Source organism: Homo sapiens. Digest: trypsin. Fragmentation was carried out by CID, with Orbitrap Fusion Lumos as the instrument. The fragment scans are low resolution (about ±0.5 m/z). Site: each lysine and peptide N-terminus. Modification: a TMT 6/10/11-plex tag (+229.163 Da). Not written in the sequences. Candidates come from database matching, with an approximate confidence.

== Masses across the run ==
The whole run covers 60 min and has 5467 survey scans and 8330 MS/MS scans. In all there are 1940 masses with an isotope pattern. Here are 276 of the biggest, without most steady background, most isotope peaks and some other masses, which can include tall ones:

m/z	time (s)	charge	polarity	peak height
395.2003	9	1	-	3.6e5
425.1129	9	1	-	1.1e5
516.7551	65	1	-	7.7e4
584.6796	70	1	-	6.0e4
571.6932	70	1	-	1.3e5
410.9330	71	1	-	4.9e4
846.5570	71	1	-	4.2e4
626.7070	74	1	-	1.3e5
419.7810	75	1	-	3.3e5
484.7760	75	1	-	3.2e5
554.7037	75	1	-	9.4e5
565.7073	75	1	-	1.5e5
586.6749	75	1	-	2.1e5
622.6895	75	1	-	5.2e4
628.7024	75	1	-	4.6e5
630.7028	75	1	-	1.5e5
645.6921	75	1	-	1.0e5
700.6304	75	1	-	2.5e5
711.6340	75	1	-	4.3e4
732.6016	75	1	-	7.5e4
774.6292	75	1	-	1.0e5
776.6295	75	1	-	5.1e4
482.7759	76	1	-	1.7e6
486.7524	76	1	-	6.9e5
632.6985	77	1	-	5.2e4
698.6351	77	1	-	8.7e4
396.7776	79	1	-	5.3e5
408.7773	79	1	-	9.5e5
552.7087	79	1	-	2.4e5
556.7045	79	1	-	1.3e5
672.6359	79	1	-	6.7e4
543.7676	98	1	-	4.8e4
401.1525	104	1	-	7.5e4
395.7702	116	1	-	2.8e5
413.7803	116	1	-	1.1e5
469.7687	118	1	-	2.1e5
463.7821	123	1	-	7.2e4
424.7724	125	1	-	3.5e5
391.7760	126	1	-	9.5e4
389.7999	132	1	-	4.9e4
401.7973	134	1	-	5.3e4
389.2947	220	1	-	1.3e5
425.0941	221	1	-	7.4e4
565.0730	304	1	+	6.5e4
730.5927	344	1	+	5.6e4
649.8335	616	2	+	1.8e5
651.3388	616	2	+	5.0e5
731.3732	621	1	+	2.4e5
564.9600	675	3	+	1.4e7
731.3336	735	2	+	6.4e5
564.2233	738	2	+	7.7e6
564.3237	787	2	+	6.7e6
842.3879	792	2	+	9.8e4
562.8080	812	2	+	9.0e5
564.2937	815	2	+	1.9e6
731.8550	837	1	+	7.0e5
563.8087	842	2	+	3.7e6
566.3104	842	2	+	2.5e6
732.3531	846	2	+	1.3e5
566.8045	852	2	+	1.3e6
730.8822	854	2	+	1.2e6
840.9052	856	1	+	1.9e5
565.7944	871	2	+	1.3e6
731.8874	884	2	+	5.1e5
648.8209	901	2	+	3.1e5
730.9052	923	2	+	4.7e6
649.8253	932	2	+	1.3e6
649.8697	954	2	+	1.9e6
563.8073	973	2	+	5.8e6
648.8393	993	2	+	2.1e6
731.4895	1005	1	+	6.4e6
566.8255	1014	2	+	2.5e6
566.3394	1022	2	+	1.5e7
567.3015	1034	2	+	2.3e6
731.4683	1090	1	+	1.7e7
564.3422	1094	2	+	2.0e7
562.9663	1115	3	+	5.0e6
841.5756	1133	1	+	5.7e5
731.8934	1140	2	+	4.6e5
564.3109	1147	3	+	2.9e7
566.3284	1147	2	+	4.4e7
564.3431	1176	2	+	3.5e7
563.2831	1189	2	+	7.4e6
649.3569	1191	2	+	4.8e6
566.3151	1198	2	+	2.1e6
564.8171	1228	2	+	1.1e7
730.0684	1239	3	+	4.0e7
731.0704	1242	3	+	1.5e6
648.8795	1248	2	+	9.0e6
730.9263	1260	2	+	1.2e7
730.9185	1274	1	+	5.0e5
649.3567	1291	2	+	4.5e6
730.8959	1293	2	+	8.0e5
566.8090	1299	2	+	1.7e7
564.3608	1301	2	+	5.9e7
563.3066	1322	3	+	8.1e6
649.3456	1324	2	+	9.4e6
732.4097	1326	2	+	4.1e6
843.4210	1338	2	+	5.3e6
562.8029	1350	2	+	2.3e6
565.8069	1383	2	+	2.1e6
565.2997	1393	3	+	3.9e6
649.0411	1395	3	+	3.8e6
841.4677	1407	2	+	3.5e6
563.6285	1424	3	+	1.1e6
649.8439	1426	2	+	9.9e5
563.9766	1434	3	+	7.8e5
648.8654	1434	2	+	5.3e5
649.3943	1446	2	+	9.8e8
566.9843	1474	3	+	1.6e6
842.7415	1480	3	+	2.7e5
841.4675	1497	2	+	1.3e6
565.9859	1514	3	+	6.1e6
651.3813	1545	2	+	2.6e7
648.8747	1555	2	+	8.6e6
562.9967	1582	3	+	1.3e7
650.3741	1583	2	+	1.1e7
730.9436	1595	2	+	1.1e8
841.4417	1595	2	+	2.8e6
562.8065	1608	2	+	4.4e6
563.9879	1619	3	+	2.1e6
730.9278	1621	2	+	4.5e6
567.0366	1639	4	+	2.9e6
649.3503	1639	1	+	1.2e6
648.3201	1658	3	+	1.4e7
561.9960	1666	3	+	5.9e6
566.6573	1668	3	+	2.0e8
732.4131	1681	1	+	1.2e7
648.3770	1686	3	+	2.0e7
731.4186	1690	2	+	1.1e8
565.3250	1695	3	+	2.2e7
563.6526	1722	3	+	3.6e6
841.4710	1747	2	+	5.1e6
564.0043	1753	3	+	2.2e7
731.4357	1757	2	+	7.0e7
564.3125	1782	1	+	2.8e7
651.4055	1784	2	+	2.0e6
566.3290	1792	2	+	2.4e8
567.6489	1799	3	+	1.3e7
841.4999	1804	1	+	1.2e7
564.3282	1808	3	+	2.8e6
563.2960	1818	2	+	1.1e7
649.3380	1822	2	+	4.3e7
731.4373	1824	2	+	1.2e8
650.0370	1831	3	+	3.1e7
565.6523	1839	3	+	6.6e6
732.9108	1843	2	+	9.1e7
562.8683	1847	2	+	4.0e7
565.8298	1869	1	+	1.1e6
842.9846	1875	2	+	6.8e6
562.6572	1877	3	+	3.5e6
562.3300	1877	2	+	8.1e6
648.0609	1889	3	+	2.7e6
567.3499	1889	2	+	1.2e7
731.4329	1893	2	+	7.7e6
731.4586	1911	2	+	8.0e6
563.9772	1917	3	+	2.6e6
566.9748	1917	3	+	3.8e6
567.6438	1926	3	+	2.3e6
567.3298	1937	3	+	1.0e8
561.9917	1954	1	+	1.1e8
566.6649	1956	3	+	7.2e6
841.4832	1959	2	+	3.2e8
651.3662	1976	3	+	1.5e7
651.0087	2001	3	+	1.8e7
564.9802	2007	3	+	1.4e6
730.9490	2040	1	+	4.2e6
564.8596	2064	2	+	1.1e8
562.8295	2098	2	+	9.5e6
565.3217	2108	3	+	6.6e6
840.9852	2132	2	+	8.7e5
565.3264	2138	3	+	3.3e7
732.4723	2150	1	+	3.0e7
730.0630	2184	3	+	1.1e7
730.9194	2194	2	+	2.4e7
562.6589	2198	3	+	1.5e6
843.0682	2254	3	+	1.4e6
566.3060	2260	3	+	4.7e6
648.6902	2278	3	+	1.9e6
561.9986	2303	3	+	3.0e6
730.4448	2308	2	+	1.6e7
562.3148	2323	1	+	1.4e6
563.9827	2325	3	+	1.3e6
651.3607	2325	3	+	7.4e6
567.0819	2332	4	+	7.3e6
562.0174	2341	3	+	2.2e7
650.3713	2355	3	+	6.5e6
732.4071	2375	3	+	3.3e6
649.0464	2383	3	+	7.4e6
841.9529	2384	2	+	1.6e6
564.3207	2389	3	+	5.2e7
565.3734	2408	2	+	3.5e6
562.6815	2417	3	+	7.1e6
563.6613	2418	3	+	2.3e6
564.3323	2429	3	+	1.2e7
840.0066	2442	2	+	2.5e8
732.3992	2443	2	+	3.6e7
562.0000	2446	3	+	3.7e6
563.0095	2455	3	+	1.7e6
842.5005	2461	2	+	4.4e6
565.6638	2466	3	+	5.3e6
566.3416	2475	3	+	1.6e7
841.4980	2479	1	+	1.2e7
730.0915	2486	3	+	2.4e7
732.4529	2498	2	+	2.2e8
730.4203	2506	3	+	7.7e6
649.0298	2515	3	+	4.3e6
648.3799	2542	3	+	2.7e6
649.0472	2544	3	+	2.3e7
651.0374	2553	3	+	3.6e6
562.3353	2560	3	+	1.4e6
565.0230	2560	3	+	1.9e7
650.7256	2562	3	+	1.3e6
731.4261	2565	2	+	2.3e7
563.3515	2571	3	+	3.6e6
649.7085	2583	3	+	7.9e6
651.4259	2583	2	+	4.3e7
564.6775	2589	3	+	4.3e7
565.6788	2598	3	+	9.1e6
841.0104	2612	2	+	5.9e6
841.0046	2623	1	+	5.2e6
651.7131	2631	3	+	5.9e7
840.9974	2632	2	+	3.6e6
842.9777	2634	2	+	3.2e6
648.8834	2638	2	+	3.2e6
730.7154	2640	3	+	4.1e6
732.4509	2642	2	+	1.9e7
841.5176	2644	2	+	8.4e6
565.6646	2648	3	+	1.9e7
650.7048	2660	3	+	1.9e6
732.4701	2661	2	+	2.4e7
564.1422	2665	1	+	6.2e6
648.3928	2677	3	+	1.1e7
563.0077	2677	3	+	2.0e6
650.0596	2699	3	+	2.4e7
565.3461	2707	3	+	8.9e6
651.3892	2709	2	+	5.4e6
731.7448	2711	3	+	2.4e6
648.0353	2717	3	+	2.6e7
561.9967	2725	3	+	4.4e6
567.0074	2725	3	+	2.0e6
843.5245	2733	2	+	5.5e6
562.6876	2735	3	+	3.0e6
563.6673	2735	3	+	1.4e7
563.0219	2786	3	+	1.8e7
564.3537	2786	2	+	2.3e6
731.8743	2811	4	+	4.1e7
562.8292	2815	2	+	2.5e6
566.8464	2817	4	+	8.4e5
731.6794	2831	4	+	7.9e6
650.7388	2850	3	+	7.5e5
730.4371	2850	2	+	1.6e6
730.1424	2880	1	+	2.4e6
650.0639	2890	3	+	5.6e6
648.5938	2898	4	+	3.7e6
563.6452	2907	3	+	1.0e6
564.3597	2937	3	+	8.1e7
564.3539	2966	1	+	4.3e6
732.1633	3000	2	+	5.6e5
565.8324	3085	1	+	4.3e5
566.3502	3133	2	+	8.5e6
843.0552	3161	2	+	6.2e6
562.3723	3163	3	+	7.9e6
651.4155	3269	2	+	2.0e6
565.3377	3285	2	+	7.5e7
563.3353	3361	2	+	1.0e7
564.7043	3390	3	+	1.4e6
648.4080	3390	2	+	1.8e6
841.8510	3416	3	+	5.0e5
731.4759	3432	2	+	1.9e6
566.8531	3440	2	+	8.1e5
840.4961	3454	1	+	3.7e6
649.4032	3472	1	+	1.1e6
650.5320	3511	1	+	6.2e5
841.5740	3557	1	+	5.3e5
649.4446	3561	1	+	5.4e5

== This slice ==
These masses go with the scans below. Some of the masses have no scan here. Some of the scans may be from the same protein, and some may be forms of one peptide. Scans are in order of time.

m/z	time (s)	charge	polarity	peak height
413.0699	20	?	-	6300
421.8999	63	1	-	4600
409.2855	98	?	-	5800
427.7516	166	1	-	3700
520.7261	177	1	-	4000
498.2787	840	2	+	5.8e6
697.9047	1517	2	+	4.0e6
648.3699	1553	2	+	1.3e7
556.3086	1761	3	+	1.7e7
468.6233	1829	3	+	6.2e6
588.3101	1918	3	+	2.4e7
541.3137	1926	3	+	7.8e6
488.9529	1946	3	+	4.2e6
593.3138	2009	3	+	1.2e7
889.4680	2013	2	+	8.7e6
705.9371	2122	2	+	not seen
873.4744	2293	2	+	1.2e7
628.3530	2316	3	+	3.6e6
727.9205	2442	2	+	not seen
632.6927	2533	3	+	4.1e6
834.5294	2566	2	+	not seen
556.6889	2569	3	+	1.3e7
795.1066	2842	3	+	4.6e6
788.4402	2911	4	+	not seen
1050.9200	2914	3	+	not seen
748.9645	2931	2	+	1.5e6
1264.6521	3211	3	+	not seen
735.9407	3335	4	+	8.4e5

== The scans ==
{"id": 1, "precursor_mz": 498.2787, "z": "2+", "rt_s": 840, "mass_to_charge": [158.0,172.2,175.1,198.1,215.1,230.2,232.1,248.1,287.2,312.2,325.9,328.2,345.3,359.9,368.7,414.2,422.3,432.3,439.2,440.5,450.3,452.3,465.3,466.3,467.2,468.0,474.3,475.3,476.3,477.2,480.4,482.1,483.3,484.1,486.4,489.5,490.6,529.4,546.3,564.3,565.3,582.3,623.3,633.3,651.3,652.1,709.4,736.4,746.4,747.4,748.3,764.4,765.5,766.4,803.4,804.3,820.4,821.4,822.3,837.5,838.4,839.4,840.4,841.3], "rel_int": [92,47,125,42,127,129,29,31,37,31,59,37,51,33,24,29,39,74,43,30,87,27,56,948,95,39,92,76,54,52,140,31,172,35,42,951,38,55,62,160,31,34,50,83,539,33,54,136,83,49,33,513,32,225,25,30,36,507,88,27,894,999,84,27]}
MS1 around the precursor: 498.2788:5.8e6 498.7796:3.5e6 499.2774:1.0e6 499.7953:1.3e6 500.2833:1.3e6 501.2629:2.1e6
Identified fragments: 175.1 -> y1 | 232.1 -> y2 | 345.3 -> y3 | 709.4 -> y6 | 287.2 -> b1 | 450.3 -> b2 | 564.3 -> b3 | 651.3 -> b4 | 764.4 -> b5 | 821.4 -> b6 | 158.0 -> y1-NH3 | 215.1 -> y2-NH3 | 328.2 -> y3-NH3 | 414.2 -> y4-H2O | 529.4 -> y5-NH3 | 633.3 -> b4-H2O | 746.4 -> b5-H2O | 803.4 -> b6-H2O | 422.3 -> a2 | 736.4 -> a5 | 489.5 -> parent-H2O++ | 565.3 -> b3 13C | 652.1 -> b4 13C | 765.5 -> b5 13C | 822.3 -> b6 13C
Leading candidate: GYNSIGR
Certainty: confident, 99%

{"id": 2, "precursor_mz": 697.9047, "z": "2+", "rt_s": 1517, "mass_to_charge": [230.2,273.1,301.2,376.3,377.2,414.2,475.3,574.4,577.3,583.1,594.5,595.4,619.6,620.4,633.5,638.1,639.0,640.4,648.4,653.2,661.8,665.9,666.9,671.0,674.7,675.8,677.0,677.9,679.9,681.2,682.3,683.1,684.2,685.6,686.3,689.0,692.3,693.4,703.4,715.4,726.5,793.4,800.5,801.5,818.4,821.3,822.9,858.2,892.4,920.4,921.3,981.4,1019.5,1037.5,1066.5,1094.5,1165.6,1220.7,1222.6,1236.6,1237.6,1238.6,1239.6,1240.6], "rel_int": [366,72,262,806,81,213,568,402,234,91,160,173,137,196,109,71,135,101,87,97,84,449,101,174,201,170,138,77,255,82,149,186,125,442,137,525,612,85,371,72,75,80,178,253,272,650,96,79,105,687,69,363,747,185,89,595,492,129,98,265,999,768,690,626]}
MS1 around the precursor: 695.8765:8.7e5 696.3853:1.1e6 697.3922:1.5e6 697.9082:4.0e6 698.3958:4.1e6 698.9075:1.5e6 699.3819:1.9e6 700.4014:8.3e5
Identified fragments: 376.3 -> y1 | 475.3 -> y2 | 574.4 -> y3 | 703.4 -> y4 | 818.4 -> y5 | 981.4 -> y6 | 1094.5 -> y7 | 301.2 -> b1 | 414.2 -> b2 | 577.3 -> b3 | 692.3 -> b4 | 821.3 -> b5 | 920.4 -> b6 | 1019.5 -> b7 | 801.5 -> y5-NH3 | 273.1 -> a1 | 892.4 -> a6 | 689.0 -> parent-H2O++ | 377.2 -> y1 13C | 693.4 -> b4 13C | 921.3 -> b6 13C
Leading candidate: ALM[Dioxidation]DEVVK
Certainty: fairly confident, 90%

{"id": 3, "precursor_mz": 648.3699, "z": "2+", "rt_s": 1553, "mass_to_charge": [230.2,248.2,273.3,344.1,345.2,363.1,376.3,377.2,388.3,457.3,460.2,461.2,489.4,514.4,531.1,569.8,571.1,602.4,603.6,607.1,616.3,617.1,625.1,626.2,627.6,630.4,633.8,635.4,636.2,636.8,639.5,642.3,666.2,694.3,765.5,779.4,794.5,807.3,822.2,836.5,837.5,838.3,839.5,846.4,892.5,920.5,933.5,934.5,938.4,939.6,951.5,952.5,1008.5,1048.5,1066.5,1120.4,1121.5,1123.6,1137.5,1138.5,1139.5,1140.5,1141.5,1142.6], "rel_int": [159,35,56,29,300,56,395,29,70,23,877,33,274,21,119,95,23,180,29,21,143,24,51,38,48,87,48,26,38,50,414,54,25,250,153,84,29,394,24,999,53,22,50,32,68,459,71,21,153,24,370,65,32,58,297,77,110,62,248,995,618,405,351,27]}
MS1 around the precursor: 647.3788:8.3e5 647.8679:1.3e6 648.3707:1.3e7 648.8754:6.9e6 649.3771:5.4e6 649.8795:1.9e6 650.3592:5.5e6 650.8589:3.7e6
Identified fragments: 376.3 -> y1 | 489.4 -> y2 | 602.4 -> y3 | 765.5 -> y4 | 836.5 -> y5 | 951.5 -> y6 | 345.2 -> b1 | 460.2 -> b2 | 531.1 -> b3 | 694.3 -> b4 | 807.3 -> b5 | 920.5 -> b6 | 933.5 -> y6-H2O | 779.4 -> a5 | 892.5 -> a6 | 639.5 -> parent-H2O++ | 377.2 -> y1 13C | 461.2 -> b2 13C | 603.6 -> y3 13C | 837.5 -> y5 13C | 952.5 -> y6 13C
Leading candidate: DDAM[Dioxidation]LLK
Certainty: fairly confident, 90%

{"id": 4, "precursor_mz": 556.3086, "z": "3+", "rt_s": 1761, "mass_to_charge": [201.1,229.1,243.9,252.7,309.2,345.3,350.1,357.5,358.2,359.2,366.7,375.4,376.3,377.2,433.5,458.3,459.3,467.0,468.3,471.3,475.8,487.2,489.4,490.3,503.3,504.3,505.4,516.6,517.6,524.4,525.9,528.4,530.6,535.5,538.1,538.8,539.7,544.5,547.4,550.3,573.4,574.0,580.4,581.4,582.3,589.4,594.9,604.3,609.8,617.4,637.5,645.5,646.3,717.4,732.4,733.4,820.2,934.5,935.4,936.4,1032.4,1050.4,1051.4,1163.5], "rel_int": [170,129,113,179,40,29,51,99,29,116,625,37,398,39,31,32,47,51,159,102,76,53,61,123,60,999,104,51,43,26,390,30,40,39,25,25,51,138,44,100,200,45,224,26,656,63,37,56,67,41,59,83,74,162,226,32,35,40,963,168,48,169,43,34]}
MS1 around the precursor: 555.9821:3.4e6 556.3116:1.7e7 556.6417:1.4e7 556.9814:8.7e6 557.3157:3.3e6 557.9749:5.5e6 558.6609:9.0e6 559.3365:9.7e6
Identified fragments: 376.3 -> y1 | 504.3 -> y2 | 252.7 -> y2++ | 617.4 -> y3 | 309.2 -> y3++ | 732.4 -> y4 | 366.7 -> y4++ | 475.8 -> y5++ | 503.3 -> b3 | 604.3 -> b4 | 717.4 -> b5 | 935.4 -> b6 | 468.3 -> b6++ | 1050.4 -> b7 | 525.9 -> b7++ | 1163.5 -> b8 | 582.3 -> b8++ | 350.1 -> b5-H2O++ | 459.3 -> b6-H2O++ | 573.4 -> b8-H2O++ | 359.2 -> b5++ or y1-NH3 | 550.3 -> parent-H2O+++ | 377.2 -> y1 13C | 505.4 -> y2 13C | 733.4 -> y4 13C | 936.4 -> b6 13C | 1051.4 -> b7 13C
Leading candidate: SADTLW[Dioxidation]DIQK
Certainty: fairly confident, 90%

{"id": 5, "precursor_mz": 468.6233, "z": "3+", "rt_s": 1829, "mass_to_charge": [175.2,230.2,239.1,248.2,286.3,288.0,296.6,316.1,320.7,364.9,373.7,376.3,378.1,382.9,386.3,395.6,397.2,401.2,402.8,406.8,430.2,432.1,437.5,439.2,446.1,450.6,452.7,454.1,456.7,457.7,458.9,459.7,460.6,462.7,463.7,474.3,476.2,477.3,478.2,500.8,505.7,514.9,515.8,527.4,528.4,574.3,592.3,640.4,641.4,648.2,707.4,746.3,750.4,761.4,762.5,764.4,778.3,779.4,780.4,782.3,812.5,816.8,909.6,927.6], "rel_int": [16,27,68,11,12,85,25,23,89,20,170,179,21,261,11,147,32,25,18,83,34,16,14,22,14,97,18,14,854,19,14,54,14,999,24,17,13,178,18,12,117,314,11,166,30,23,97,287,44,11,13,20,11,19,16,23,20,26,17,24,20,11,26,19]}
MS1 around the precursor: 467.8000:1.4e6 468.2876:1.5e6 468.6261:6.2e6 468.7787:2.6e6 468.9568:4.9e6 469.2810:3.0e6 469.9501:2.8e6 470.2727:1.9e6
Identified fragments: 376.3 -> y1 | 477.3 -> y2 | 239.1 -> y2++ | 592.3 -> y3 | 296.6 -> y3++ | 764.4 -> y5 | 382.9 -> y5++ | 439.2 -> y6++ | 527.4 -> b3 | 640.4 -> b4 | 320.7 -> b4++ | 812.5 -> b6 | 406.8 -> b6++ | 514.9 -> b8++ | 574.3 -> y3-H2O | 373.7 -> y5-H2O++ | 430.2 -> y6-H2O++ | 909.6 -> b7-H2O | 505.7 -> b8-H2O++ | 462.7 -> parent-H2O+++ | 478.2 -> y2 13C | 528.4 -> b3 13C | 641.4 -> b4 13C
Leading candidate: IIALDGDTK
Certainty: confident, 99%

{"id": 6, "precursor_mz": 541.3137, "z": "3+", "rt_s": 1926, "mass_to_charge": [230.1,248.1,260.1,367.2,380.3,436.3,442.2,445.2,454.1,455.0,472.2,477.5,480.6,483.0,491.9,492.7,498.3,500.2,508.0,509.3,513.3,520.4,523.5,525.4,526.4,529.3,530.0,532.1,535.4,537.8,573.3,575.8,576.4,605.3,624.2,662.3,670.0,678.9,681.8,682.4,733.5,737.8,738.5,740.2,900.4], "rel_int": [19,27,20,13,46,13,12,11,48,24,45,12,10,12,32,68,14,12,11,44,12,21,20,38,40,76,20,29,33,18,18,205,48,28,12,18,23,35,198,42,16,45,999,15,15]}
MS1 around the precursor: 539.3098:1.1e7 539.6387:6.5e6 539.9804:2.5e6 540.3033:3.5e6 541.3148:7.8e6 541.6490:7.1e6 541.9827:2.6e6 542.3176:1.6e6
Identified fragments: 605.3 -> y3 | 509.3 -> b6++ | 576.4 -> a3 | 535.4 -> parent-H2O+++
Leading candidate: FRAERQDNK
Certainty: fairly confident, 90%

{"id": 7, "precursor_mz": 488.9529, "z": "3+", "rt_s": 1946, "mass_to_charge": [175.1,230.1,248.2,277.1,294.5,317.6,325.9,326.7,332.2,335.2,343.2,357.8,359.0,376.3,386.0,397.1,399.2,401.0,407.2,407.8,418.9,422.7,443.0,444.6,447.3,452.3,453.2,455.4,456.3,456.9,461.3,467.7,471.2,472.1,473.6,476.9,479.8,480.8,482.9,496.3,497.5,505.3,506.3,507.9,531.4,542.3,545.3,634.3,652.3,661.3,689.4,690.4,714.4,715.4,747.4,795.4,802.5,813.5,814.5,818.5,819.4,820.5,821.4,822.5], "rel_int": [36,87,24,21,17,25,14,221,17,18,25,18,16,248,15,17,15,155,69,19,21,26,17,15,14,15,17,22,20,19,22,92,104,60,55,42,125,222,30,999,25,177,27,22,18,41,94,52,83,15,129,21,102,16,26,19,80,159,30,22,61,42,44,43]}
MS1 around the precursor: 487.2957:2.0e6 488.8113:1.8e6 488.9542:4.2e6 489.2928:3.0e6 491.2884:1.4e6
Identified fragments: 376.3 -> y1 | 505.3 -> y2 | 652.3 -> y3 | 326.7 -> y3++ | 343.2 -> b1 | 714.4 -> b4 | 813.5 -> b5 | 407.2 -> b5++ | 480.8 -> b6++ | 545.3 -> b7++ | 634.3 -> y3-H2O | 496.3 -> y6-H2O++ | 506.3 -> y2 13C | 715.4 -> b4 13C | 814.5 -> b5 13C
Leading candidate: ILEEVM[Oxidation]EK
Certainty: confident, 99%

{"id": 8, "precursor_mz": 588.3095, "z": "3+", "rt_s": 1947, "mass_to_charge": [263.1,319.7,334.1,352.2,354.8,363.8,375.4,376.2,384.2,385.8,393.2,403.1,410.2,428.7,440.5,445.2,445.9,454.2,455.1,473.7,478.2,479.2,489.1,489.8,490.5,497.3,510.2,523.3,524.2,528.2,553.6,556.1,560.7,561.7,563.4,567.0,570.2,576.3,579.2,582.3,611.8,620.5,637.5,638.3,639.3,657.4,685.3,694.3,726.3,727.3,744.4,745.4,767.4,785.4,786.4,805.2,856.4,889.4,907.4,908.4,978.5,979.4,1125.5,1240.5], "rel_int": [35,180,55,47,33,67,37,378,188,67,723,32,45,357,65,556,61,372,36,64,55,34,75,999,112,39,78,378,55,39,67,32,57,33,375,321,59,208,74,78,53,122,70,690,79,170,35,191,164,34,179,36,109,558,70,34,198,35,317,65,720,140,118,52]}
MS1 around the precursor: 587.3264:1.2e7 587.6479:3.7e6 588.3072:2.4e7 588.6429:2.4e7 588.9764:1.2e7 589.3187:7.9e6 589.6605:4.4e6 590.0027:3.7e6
Identified fragments: 376.2 -> y1 | 523.3 -> y2 | 638.3 -> y3 | 319.7 -> y3++ | 785.4 -> y4 | 393.2 -> y4++ | 856.4 -> y5 | 428.7 -> y5++ | 528.2 -> b3 | 657.4 -> b4 | 744.4 -> b5 | 907.4 -> b6 | 454.2 -> b6++ | 978.5 -> b7 | 489.8 -> b7++ | 1125.5 -> b8 | 563.4 -> b8++ | 1240.5 -> b9 | 694.3 -> b10++ | 767.4 -> y4-H2O | 726.3 -> b5-H2O | 363.8 -> b5-H2O++ | 889.4 -> b6-H2O | 445.2 -> b6-H2O++ | 611.8 -> b9-H2O++ | 685.3 -> b10-H2O++ | 524.2 -> y2 13C | 727.3 -> b5-H2O 13C | 745.4 -> b5 13C | 786.4 -> y4 13C | 908.4 -> b6 13C | 979.4 -> b7 13C
Leading candidate: NALESYAFN[Deamidated]M[Oxidation]K
Certainty: confident, 99%

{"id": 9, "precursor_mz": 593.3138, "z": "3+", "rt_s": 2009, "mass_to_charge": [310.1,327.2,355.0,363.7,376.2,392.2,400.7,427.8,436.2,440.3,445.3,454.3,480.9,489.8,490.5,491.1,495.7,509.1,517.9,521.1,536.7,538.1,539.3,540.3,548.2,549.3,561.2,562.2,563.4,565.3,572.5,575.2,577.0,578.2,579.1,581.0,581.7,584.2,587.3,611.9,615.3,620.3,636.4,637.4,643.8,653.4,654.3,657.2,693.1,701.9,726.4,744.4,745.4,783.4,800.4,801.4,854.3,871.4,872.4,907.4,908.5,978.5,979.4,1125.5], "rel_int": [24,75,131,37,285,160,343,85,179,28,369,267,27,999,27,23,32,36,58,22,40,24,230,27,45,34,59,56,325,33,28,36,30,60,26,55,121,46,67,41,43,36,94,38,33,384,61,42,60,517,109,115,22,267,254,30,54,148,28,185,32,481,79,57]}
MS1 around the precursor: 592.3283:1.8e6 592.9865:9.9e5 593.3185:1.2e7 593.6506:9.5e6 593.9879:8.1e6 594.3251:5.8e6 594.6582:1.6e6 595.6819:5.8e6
Compared with scan 8, the neutral mass is about 15.01 Da heavier. Shared peaks include that scan's b5, b6, b6++, b7, b7++, b8, b8++ and y1. Moved by the same mass, divided by the ion's charge: that scan's b10++ to 701.9, y3 to 653.4, y3++ to 327.2, y4 to 800.4, y4++ to 400.7.
Identified fragments: 376.2 -> y1 | 539.3 -> y2 | 653.4 -> y3 | 327.2 -> y3++ | 800.4 -> y4 | 400.7 -> y4++ | 871.4 -> y5 | 436.2 -> y5++ | 517.9 -> y6++ | 561.2 -> y7++ | 657.2 -> b4 | 744.4 -> b5 | 907.4 -> b6 | 454.3 -> b6++ | 978.5 -> b7 | 489.8 -> b7++ | 1125.5 -> b8 | 563.4 -> b8++ | 620.3 -> b9++ | 701.9 -> b10++ | 636.4 -> y3-NH3 | 783.4 -> y4-NH3 | 726.4 -> b5-H2O | 445.3 -> b6-H2O++ | 540.3 -> y2 13C | 637.4 -> y3-NH3 13C | 654.3 -> y3 13C | 745.4 -> b5 13C | 801.4 -> y4 13C | 872.4 -> y5 13C | 908.5 -> b6 13C | 979.4 -> b7 13C
Leading candidate: NALESYAFNM[Dioxidation]K
Certainty: fairly confident, 90%

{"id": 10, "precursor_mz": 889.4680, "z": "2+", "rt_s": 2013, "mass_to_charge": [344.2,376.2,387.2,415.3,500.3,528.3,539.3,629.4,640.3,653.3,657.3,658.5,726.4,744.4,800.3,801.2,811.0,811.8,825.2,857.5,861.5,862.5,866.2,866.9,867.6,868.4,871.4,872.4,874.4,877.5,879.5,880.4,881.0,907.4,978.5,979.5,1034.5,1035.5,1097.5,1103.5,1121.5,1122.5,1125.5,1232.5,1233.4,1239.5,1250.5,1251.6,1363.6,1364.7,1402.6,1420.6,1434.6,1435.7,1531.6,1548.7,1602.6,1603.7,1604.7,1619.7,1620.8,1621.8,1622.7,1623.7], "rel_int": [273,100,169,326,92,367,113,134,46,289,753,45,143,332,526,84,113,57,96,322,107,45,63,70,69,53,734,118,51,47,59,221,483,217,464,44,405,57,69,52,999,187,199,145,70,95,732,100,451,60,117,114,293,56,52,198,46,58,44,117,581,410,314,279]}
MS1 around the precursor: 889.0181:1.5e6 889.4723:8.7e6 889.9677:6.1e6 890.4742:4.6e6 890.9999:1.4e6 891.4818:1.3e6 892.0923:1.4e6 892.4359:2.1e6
Same neutral mass as scan 9, at another charge and at about the same time. Recurring here: scan 9's b6, b7, b8, y1, y2, y3, y4 and y5.
Identified fragments: 376.2 -> y1 | 539.3 -> y2 | 653.3 -> y3 | 800.3 -> y4 | 871.4 -> y5 | 1034.5 -> y6 | 1121.5 -> y7 | 1250.5 -> y8 | 1363.6 -> y9 | 1434.6 -> y10 | 344.2 -> b1 | 415.3 -> b2 | 528.3 -> b3 | 657.3 -> b4 | 744.4 -> b5 | 907.4 -> b6 | 978.5 -> b7 | 1125.5 -> b8 | 1239.5 -> b9 | 1402.6 -> b10 | 1103.5 -> y7-H2O | 1232.5 -> y8-H2O | 640.3 -> b4-NH3 | 726.4 -> b5-H2O | 387.2 -> a2 | 500.3 -> a3 | 629.4 -> a4 | 879.5 -> a6 | 1097.5 -> a8 | 880.4 -> parent-H2O++ | 658.5 -> b4 13C | 801.2 -> y4 13C | 872.4 -> y5 13C | 979.5 -> b7 13C | 1035.5 -> y6 13C | 1122.5 -> y7 13C | 1233.4 -> y8-H2O 13C | 1251.6 -> y8 13C | 1364.7 -> y9 13C | 1435.7 -> y10 13C
Leading candidate: NALESYAFNM[Dioxidation]K
Certainty: fairly confident, 90%

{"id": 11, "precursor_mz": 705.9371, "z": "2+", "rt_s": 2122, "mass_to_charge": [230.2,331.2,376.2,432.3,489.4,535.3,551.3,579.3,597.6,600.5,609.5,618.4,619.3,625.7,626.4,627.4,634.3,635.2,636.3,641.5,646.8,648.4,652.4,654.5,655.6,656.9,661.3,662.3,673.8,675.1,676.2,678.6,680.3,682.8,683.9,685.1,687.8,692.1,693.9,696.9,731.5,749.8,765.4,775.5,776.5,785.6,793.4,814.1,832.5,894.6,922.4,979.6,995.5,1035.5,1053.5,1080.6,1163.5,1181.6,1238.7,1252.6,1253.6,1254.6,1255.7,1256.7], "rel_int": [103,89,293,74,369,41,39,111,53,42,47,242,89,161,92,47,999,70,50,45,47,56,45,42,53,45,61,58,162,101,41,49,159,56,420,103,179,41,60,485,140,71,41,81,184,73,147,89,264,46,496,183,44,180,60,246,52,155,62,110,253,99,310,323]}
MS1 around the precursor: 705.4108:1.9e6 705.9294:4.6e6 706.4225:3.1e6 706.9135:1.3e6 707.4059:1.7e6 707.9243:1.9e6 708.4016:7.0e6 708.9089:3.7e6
Identified fragments: 376.2 -> y1 | 489.4 -> y2 | 618.4 -> y3 | 731.5 -> y4 | 832.5 -> y5 | 979.6 -> y6 | 1080.6 -> y7 | 331.2 -> b1 | 432.3 -> b2 | 579.3 -> b3 | 680.3 -> b4 | 793.4 -> b5 | 922.4 -> b6 | 1035.5 -> b7 | 775.5 -> b5-H2O | 551.3 -> a3 | 652.4 -> a4 | 765.4 -> a5 | 696.9 -> parent-H2O++ | 619.3 -> y3 13C
Leading candidate: TTFTIEIK
Certainty: confident, 99%

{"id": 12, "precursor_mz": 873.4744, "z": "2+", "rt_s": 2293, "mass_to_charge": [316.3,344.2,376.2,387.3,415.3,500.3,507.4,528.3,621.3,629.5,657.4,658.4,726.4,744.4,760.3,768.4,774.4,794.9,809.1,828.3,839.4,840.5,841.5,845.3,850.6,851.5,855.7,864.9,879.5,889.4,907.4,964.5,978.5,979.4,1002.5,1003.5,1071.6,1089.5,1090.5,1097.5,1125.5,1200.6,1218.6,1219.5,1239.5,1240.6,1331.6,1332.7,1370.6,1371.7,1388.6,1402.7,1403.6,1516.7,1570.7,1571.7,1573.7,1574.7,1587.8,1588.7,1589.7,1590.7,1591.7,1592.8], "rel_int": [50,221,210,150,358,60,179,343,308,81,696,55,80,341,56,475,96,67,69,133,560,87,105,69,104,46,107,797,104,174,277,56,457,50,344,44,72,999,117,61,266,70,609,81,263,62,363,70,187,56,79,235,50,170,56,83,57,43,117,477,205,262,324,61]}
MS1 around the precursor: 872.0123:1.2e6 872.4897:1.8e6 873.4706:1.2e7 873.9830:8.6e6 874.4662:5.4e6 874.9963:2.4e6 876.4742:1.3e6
Compared with scan 9, this peptide measures about 31.99 Da lighter. The peaks in common include scan 9's b4, b5, b6, b7, b8 and y1. Shifted by that mass: scan 9's y2 to 507.4, y3 to 621.3, y4 to 768.4, y5 to 839.4.
Identified fragments: 376.2 -> y1 | 507.4 -> y2 | 621.3 -> y3 | 768.4 -> y4 | 839.4 -> y5 | 1002.5 -> y6 | 1089.5 -> y7 | 1218.6 -> y8 | 1331.6 -> y9 | 1402.7 -> y10 | 344.2 -> b1 | 415.3 -> b2 | 528.3 -> b3 | 657.4 -> b4 | 744.4 -> b5 | 907.4 -> b6 | 978.5 -> b7 | 1125.5 -> b8 | 1239.5 -> b9 | 1370.6 -> b10 | 1071.6 -> y7-H2O | 1200.6 -> y8-H2O | 726.4 -> b5-H2O | 889.4 -> b6-H2O | 316.3 -> a1 | 387.3 -> a2 | 500.3 -> a3 | 629.5 -> a4 | 879.5 -> a6 | 1097.5 -> a8 | 864.9 -> parent-H2O++ | 658.4 -> b4 13C | 840.5 -> y5 13C | 979.4 -> b7 13C | 1003.5 -> y6 13C | 1090.5 -> y7 13C | 1219.5 -> y8 13C | 1240.6 -> b9 13C | 1332.7 -> y9 13C | 1371.7 -> b10 13C | 1403.6 -> y10 13C
Leading candidate: NALESYAFNMK
Certainty: confident, 99%

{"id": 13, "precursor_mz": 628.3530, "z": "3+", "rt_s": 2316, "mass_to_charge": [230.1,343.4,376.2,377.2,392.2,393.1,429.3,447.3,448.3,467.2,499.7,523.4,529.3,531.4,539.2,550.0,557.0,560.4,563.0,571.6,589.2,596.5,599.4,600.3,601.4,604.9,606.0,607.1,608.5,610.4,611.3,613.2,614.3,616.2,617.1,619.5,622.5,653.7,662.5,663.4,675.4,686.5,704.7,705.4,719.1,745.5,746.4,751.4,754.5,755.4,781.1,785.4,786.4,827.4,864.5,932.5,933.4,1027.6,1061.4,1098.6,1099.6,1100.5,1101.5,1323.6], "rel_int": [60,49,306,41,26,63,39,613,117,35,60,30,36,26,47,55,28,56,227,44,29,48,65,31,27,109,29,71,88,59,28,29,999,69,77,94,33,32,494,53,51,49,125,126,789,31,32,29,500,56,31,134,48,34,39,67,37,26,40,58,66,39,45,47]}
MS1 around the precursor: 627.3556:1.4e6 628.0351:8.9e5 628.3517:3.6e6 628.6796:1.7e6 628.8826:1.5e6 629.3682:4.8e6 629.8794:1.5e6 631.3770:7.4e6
Identified fragments: 376.2 -> y1 | 447.3 -> y2 | 560.4 -> y3 | 675.4 -> y4 | 1098.6 -> y7 | 550.0 -> y7++ | 599.4 -> y8++ | 686.5 -> b4 | 785.4 -> b5 | 932.5 -> b6 | 531.4 -> b7++ | 604.9 -> b8++ | 1323.6 -> b9 | 662.5 -> b9++ | 719.1 -> b10++ | 754.5 -> b11++ | 429.3 -> y2-H2O | 377.2 -> y1 13C | 448.3 -> y2 13C | 786.4 -> b5 13C
Leading candidate: TINQVFEM[Oxidation]DIAK
Certainty: confident, 99%

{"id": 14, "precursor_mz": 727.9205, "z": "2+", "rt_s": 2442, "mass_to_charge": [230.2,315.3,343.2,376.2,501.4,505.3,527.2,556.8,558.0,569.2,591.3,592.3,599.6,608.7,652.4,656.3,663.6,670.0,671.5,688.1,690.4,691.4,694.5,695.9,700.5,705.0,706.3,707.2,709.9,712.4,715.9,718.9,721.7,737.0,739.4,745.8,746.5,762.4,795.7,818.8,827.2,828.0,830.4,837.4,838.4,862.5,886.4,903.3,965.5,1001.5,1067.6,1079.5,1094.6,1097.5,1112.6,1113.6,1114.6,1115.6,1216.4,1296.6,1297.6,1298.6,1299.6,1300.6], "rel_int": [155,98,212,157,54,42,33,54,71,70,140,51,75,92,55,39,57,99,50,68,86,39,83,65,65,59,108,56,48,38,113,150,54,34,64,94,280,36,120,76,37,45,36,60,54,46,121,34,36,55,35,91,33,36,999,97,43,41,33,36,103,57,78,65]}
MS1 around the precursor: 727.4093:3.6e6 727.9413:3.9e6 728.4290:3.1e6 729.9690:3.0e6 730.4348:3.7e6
Identified fragments: 376.2 -> y1 | 505.3 -> y2 | 652.4 -> y3 | 739.4 -> y4 | 886.4 -> y5 | 1112.6 -> y7 | 556.8 -> y7++ | 343.2 -> b1 | 569.2 -> b3 | 1079.5 -> b7 | 1094.6 -> y7-H2O | 315.3 -> a1 | 718.9 -> parent-H2O++ | 1113.6 -> y7 13C
Leading candidate: LPEFSFEK
Certainty: confident, 99%

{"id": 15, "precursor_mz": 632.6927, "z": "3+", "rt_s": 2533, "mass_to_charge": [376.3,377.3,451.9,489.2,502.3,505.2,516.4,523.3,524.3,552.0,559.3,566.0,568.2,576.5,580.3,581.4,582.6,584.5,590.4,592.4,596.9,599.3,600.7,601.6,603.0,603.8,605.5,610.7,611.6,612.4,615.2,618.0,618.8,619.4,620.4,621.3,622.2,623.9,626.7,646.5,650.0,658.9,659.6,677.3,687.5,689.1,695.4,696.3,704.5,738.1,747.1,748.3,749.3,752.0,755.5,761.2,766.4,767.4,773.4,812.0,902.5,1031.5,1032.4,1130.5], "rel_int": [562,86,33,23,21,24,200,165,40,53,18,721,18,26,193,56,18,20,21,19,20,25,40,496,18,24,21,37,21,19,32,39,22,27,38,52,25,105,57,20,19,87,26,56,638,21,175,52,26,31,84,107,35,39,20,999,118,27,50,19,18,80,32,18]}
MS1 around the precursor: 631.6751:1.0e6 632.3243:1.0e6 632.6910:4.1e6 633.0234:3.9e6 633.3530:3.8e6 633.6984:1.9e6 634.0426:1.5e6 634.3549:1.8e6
Identified fragments: 376.3 -> y1 | 523.3 -> y2 | 580.3 -> y3 | 695.4 -> y4 | 766.4 -> y5 | 773.4 -> b5 | 902.5 -> b6 | 451.9 -> b6++ | 1031.5 -> b7 | 516.4 -> b7++ | 1130.5 -> b8 | 566.0 -> b8++ | 601.6 -> b9++ | 658.9 -> b10++ | 687.5 -> b11++ | 761.2 -> b12++ | 677.3 -> y4-H2O | 748.3 -> y5-H2O | 755.5 -> b5-H2O | 377.3 -> y1 13C | 524.3 -> y2 13C | 581.4 -> y3 13C | 696.3 -> y4 13C | 749.3 -> y5-H2O 13C | 767.4 -> y5 13C | 1032.4 -> b7 13C
Leading candidate: IIGIM[Oxidation]EEVADGFK
Certainty: confident, 99%

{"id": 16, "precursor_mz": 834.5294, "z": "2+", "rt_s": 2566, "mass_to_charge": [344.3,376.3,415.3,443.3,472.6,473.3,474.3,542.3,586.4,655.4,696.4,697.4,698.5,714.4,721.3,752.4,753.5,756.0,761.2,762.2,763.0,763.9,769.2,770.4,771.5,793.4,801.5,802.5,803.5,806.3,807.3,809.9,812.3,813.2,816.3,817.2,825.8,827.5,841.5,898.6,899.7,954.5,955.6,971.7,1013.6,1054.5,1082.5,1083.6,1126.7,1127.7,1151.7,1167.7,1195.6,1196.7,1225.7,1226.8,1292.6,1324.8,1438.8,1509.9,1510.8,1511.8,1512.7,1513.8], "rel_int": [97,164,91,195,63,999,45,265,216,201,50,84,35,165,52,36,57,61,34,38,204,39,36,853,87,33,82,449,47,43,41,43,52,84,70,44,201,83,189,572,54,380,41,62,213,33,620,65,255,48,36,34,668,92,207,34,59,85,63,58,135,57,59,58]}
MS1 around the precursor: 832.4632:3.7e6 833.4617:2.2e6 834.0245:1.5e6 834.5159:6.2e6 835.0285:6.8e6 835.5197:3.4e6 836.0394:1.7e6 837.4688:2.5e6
Identified fragments: 376.3 -> y1 | 473.3 -> y2 | 586.4 -> y3 | 714.4 -> y4 | 827.5 -> y5 | 898.6 -> y6 | 1013.6 -> y7 | 1126.7 -> y8 | 1225.7 -> y9 | 1324.8 -> y10 | 344.3 -> b1 | 443.3 -> b2 | 542.3 -> b3 | 655.4 -> b4 | 770.4 -> b5 | 841.5 -> b6 | 954.5 -> b7 | 1082.5 -> b8 | 1195.6 -> b9 | 1292.6 -> b10 | 696.4 -> y4-H2O | 697.4 -> y4-NH3 | 752.4 -> b5-H2O | 753.5 -> b5-NH3 | 415.3 -> a2 | 1054.5 -> a8 | 1167.7 -> a9 | 825.8 -> parent-H2O++ | 474.3 -> y2 13C | 698.5 -> y4-NH3 13C | 771.5 -> b5 13C | 899.7 -> y6 13C | 955.6 -> b7 13C | 1083.6 -> b8 13C | 1127.7 -> y8 13C | 1196.7 -> b9 13C | 1226.8 -> y9 13C
Leading candidate: NVVLDALQLPK
Certainty: confident, 99%

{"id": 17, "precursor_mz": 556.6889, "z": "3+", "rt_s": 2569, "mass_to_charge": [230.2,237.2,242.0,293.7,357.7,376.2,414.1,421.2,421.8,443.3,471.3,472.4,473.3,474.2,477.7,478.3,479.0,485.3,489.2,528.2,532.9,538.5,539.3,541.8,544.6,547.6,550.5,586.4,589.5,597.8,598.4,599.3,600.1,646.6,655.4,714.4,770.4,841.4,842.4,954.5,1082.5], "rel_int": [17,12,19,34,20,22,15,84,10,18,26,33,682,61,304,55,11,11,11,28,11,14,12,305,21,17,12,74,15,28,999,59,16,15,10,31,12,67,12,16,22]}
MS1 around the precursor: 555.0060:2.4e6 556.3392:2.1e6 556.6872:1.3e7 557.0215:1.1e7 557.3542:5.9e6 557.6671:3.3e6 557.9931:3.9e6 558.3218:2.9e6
Same neutral mass as scan 16, at another charge and at about the same time. Recurring here: scan 16's b5, b6, b8, y1, y2, y3 and y4.
Identified fragments: 376.2 -> y1 | 473.3 -> y2 | 586.4 -> y3 | 293.7 -> y3++ | 714.4 -> y4 | 357.7 -> y4++ | 770.4 -> b5 | 841.4 -> b6 | 421.2 -> b6++ | 477.7 -> b7++ | 1082.5 -> b8 | 541.8 -> b8++ | 598.4 -> b9++ | 474.2 -> y2 13C | 842.4 -> b6 13C
Leading candidate: NVVLDALQLPK
Certainty: confident, 99%

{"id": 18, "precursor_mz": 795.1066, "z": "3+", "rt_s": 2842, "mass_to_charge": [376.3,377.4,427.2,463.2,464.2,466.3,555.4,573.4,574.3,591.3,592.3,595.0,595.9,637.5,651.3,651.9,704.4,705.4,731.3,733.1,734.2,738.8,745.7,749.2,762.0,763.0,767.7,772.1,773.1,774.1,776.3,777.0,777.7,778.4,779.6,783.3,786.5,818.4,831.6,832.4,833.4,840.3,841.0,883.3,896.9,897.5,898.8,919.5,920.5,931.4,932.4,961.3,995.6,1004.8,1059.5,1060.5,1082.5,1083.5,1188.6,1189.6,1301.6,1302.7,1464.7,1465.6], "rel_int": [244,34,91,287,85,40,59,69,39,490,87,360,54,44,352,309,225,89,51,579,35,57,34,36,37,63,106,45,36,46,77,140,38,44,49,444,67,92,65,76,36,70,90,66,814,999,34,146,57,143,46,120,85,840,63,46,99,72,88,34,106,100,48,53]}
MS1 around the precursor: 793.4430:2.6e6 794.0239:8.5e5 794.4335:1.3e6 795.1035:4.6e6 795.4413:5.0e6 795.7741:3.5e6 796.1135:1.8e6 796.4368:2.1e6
Identified fragments: 376.3 -> y1 | 463.2 -> y2 | 591.3 -> y3 | 704.4 -> y4 | 832.4 -> y5 | 919.5 -> y6 | 1082.5 -> y7 | 783.3 -> y11++ | 818.4 -> b5 | 931.4 -> b6 | 1059.5 -> b7 | 1188.6 -> b8 | 595.0 -> b8++ | 1301.6 -> b9 | 651.3 -> b9++ | 1464.7 -> b10 | 733.1 -> b10++ | 896.9 -> b13++ | 961.3 -> b14++ | 1004.8 -> b15++ | 573.4 -> y3-H2O | 767.7 -> b11-H2O++ | 995.6 -> b15-H2O++ or y15-NH3++ | 377.4 -> y1 13C | 464.2 -> y2 13C | 592.3 -> y3 13C | 833.4 -> y5 13C | 920.5 -> y6 13C | 932.4 -> b6 13C | 1060.5 -> b7 13C | 1083.5 -> y7 13C | 1189.6 -> b8 13C | 1302.7 -> b9 13C | 1465.6 -> b10 13C
Leading candidate: M[Oxidation]AEQIIQEIYSQIQSK
Certainty: confident, 99%

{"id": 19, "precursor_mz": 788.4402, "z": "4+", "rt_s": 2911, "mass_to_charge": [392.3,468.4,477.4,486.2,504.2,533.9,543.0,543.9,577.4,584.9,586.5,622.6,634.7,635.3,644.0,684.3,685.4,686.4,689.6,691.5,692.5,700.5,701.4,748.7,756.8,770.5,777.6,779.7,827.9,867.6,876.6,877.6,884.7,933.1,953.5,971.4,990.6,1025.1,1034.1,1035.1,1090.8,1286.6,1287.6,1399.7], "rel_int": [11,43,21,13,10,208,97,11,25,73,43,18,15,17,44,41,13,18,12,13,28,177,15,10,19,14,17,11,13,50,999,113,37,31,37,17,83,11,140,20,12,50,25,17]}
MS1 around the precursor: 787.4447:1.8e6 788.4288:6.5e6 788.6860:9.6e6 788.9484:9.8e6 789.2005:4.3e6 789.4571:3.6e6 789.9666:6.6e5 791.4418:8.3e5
Identified fragments: 692.5 -> y12++ | 876.6 -> y16++ | 584.9 -> y16+++ | 990.6 -> y18++ | 1034.1 -> y19++ | 684.3 -> b4 | 543.0 -> b8++ | 700.5 -> b11++ | 953.5 -> b7-H2O | 533.9 -> b8-H2O++ | 685.4 -> b4 13C
Leading candidate: LLEVVTSISDIPTGIPVHLELASM[Oxidation]TNR
Certainty: confident, 98%

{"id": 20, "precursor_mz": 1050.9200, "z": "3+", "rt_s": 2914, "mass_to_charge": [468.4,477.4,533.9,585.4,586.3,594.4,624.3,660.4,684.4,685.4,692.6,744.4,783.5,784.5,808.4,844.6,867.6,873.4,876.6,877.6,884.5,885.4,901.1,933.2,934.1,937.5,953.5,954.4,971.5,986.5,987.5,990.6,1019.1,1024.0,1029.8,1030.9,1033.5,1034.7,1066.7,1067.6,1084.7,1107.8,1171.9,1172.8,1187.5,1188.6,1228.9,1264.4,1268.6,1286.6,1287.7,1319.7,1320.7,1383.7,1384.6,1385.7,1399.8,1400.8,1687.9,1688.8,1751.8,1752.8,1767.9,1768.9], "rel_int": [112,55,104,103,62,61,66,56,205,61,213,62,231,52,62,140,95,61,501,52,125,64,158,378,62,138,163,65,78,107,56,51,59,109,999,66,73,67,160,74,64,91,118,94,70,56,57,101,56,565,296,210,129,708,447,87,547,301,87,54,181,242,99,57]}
Same neutral mass as scan 19, at another charge and at about the same time. Shared peaks include that scan's b4, y12++, y16++ and y18++.
Identified fragments: 624.3 -> y5 | 808.4 -> y7 | 937.5 -> y8 | 1187.5 -> y10 | 594.4 -> y10++ | 1286.6 -> y11 | 1383.7 -> y12 | 692.6 -> y12++ | 1751.8 -> y16 | 876.6 -> y16++ | 990.6 -> y18++ | 585.4 -> b3 | 684.4 -> b4 | 783.5 -> b5 | 971.5 -> b7 | 1084.7 -> b8 | 1399.8 -> b11 | 1767.9 -> b15 | 1107.8 -> b19++ | 1171.9 -> b20++ | 1228.9 -> b21++ | 1264.4 -> b22++ | 1033.5 -> y9-NH3 | 867.6 -> y16-H2O++ | 953.5 -> b7-H2O | 1066.7 -> b8-H2O | 884.5 -> b6 or b15++ | 933.2 -> b16++ or y17++ | 685.4 -> b4 13C | 784.5 -> b5 13C | 954.4 -> b7-H2O 13C | 1067.6 -> b8-H2O 13C | 1188.6 -> y10 13C | 1287.7 -> y11 13C | 1384.6 -> y12 13C | 1400.8 -> b11 13C | 1752.8 -> y16 13C | 1768.9 -> b15 13C
Leading candidate: LLEVVTSISDIPTGIPVHLELASM[Oxidation]TNR
Certainty: confident, 99%

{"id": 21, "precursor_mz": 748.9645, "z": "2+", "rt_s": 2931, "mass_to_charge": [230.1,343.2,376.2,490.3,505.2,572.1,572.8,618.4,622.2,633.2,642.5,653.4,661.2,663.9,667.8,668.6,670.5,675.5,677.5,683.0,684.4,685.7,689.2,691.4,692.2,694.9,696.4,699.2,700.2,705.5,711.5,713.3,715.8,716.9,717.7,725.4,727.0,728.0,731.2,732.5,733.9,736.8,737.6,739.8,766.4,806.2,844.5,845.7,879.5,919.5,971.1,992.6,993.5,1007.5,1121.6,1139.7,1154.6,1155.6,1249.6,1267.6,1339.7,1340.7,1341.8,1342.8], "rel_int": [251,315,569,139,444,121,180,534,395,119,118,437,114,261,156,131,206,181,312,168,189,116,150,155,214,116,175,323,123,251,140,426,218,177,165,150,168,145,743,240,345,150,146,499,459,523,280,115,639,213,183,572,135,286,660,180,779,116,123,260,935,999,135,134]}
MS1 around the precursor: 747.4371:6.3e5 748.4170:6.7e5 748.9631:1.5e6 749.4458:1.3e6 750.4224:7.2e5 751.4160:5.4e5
Identified fragments: 376.2 -> y1 | 505.2 -> y2 | 618.4 -> y3 | 844.5 -> y5 | 1007.5 -> y6 | 1154.6 -> y7 | 343.2 -> b1 | 490.3 -> b2 | 653.4 -> b3 | 766.4 -> b4 | 879.5 -> b5 | 992.6 -> b6 | 1121.6 -> b7 | 739.8 -> parent-H2O++ | 845.7 -> y5 13C | 993.5 -> b6 13C | 1155.6 -> y7 13C
Leading candidate: LFM[Dioxidation]LLLEK
Certainty: fairly confident, 90%

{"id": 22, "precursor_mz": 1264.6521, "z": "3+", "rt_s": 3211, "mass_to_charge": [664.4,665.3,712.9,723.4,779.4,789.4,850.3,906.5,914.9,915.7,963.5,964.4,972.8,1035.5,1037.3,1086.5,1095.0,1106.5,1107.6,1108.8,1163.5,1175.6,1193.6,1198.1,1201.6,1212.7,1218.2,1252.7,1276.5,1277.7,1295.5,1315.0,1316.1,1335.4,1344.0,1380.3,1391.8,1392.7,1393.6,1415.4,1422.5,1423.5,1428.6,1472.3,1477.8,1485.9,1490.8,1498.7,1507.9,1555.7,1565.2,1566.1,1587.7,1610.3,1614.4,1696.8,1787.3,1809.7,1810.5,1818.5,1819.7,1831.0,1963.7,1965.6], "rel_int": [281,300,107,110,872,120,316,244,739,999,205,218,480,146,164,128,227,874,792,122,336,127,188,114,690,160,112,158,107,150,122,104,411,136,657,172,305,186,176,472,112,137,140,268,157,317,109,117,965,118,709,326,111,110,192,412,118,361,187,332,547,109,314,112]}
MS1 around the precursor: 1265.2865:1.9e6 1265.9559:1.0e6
Identified fragments: 1106.5 -> y9 | 914.9 -> y13++ | 972.8 -> y14++ | 1037.3 -> y15++ | 1201.6 -> y18++ | 1315.0 -> y20++ | 1415.4 -> y22++ | 1565.2 -> y25++ | 664.4 -> b4 | 779.4 -> b5 | 850.3 -> b6 | 963.5 -> b7 | 1163.5 -> b9 | 1276.5 -> b10 | 1391.8 -> b11 | 1963.7 -> b16 | 1344.0 -> b20++ | 1696.8 -> b26++ | 1809.7 -> b28++ | 1587.7 -> b13-H2O | 1428.6 -> b22-H2O++ | 1392.7 -> b11 13C
Leading candidate: TAFDDAIAELDTLNEDSYKDSTLIM[Dioxidation]QLLR
Certainty: doubtful, 35%
Other possibilities: something else (leaning, 65%)

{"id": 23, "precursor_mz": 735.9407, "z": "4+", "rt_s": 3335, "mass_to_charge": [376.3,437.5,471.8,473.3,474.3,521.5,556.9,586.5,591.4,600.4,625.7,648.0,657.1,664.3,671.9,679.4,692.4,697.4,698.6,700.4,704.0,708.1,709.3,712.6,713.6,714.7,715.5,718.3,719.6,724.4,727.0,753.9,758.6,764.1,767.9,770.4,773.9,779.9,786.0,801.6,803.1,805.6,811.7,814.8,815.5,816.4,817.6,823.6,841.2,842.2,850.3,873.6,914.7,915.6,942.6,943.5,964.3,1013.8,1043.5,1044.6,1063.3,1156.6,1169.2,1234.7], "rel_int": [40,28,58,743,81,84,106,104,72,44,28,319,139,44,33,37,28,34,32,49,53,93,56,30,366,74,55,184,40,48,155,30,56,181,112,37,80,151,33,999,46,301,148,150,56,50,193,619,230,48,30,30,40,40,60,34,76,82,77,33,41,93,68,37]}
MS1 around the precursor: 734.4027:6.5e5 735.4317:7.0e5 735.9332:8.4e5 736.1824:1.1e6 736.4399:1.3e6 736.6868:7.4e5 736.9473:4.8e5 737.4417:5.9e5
Identified fragments: 376.3 -> y1 | 473.3 -> y2 | 586.5 -> y3 | 708.1 -> y11++ | 758.6 -> y12++ | 942.6 -> b8 | 521.5 -> b9++ | 556.9 -> b10++ | 657.1 -> b12++ | 713.6 -> b13++ | 764.1 -> b14++ | 964.3 -> b18++ | 1063.3 -> b20++ | 648.0 -> b12-H2O++ | 805.6 -> b15-H2O++ | 841.2 -> b16-H2O++ | 1013.8 -> b19++ or a9 | 474.3 -> y2 13C | 943.5 -> b8 13C
Leading candidate: TALLDAAGVASLLTTAEVVVTEIPK
Certainty: confident, 99%

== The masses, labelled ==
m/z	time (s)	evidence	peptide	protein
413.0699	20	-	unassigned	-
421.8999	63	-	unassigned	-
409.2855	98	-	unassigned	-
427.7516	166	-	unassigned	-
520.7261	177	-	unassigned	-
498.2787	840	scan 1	GYNSIGR	HNRNPH1 (or a close relative)
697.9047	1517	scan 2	ALM[Dioxidation]DEVVK	PGK1
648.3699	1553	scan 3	DDAM[Dioxidation]LLK	HSPD1
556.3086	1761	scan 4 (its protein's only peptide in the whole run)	SADTLW[Dioxidation]DIQK	LDHB (rests on one peptide)
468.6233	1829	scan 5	IIALDGDTK	TKT
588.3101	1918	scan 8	NALESYAFN[Deamidated]M[Oxidation]K	HSPA1A (or a close relative)
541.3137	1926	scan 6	FRAERQDNK	SMTN
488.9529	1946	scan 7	ILEEVM[Oxidation]EK	LNPK
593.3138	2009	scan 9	NALESYAFNM[Dioxidation]K	HSPA1A (or a close relative)
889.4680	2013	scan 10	NALESYAFNM[Dioxidation]K	HSPA1A (or a close relative)
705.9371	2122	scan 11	TTFTIEIK	SMTN
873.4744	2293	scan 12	NALESYAFNMK	HSPA1A (or a close relative)
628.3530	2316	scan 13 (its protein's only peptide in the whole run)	TINQVFEM[Oxidation]DIAK	TBC1D1 (rests on one peptide)
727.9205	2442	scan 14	LPEFSFEK	LNPK
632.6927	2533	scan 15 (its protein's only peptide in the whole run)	IIGIM[Oxidation]EEVADGFK	MSH6 (rests on one peptide)
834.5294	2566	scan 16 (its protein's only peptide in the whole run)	NVVLDALQLPK	FBXL18 (rests on one peptide)
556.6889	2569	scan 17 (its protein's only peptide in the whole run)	NVVLDALQLPK	FBXL18 (rests on one peptide)
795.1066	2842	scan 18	M[Oxidation]AEQIIQEIYSQIQSK	TKT
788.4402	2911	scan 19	LLEVVTSISDIPTGIPVHLELASM[Oxidation]TNR	ADPGK
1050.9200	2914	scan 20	LLEVVTSISDIPTGIPVHLELASM[Oxidation]TNR	ADPGK
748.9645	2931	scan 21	LFM[Dioxidation]LLLEK	DDB1
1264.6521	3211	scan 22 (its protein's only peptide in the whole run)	TAFDDAIAELDTLNEDSYKDSTLIM[Dioxidation]QLLR (only a guess)	YWHAG, if the peptide is right (rests on one peptide)
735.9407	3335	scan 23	TALLDAAGVASLLTTAEVVVTEIPK	HSPD1

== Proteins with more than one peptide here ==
- Scans 3 and 23: 2 peptides of 60 kDa heat shock protein, mitochondrial (HSPD1, P10809). These scans cover residues 353-359 and 527-551 of its 573 residues.
- Scans 5 and 18: 2 peptides of Transketolase (TKT, P29401). These scans cover residues 266-281 and 335-343 of its 623 residues.
- Scans 6 and 11: 2 peptides of Smoothelin (SMTN, P53814). These scans cover residues 54-62 and 459-466 of its 917 residues.
- Scans 7 and 14: 2 peptides of Endoplasmic reticulum junction formation protein lunapark (LNPK, Q9C0E8). These scans cover residues 119-126 and 317-324 of its 428 residues.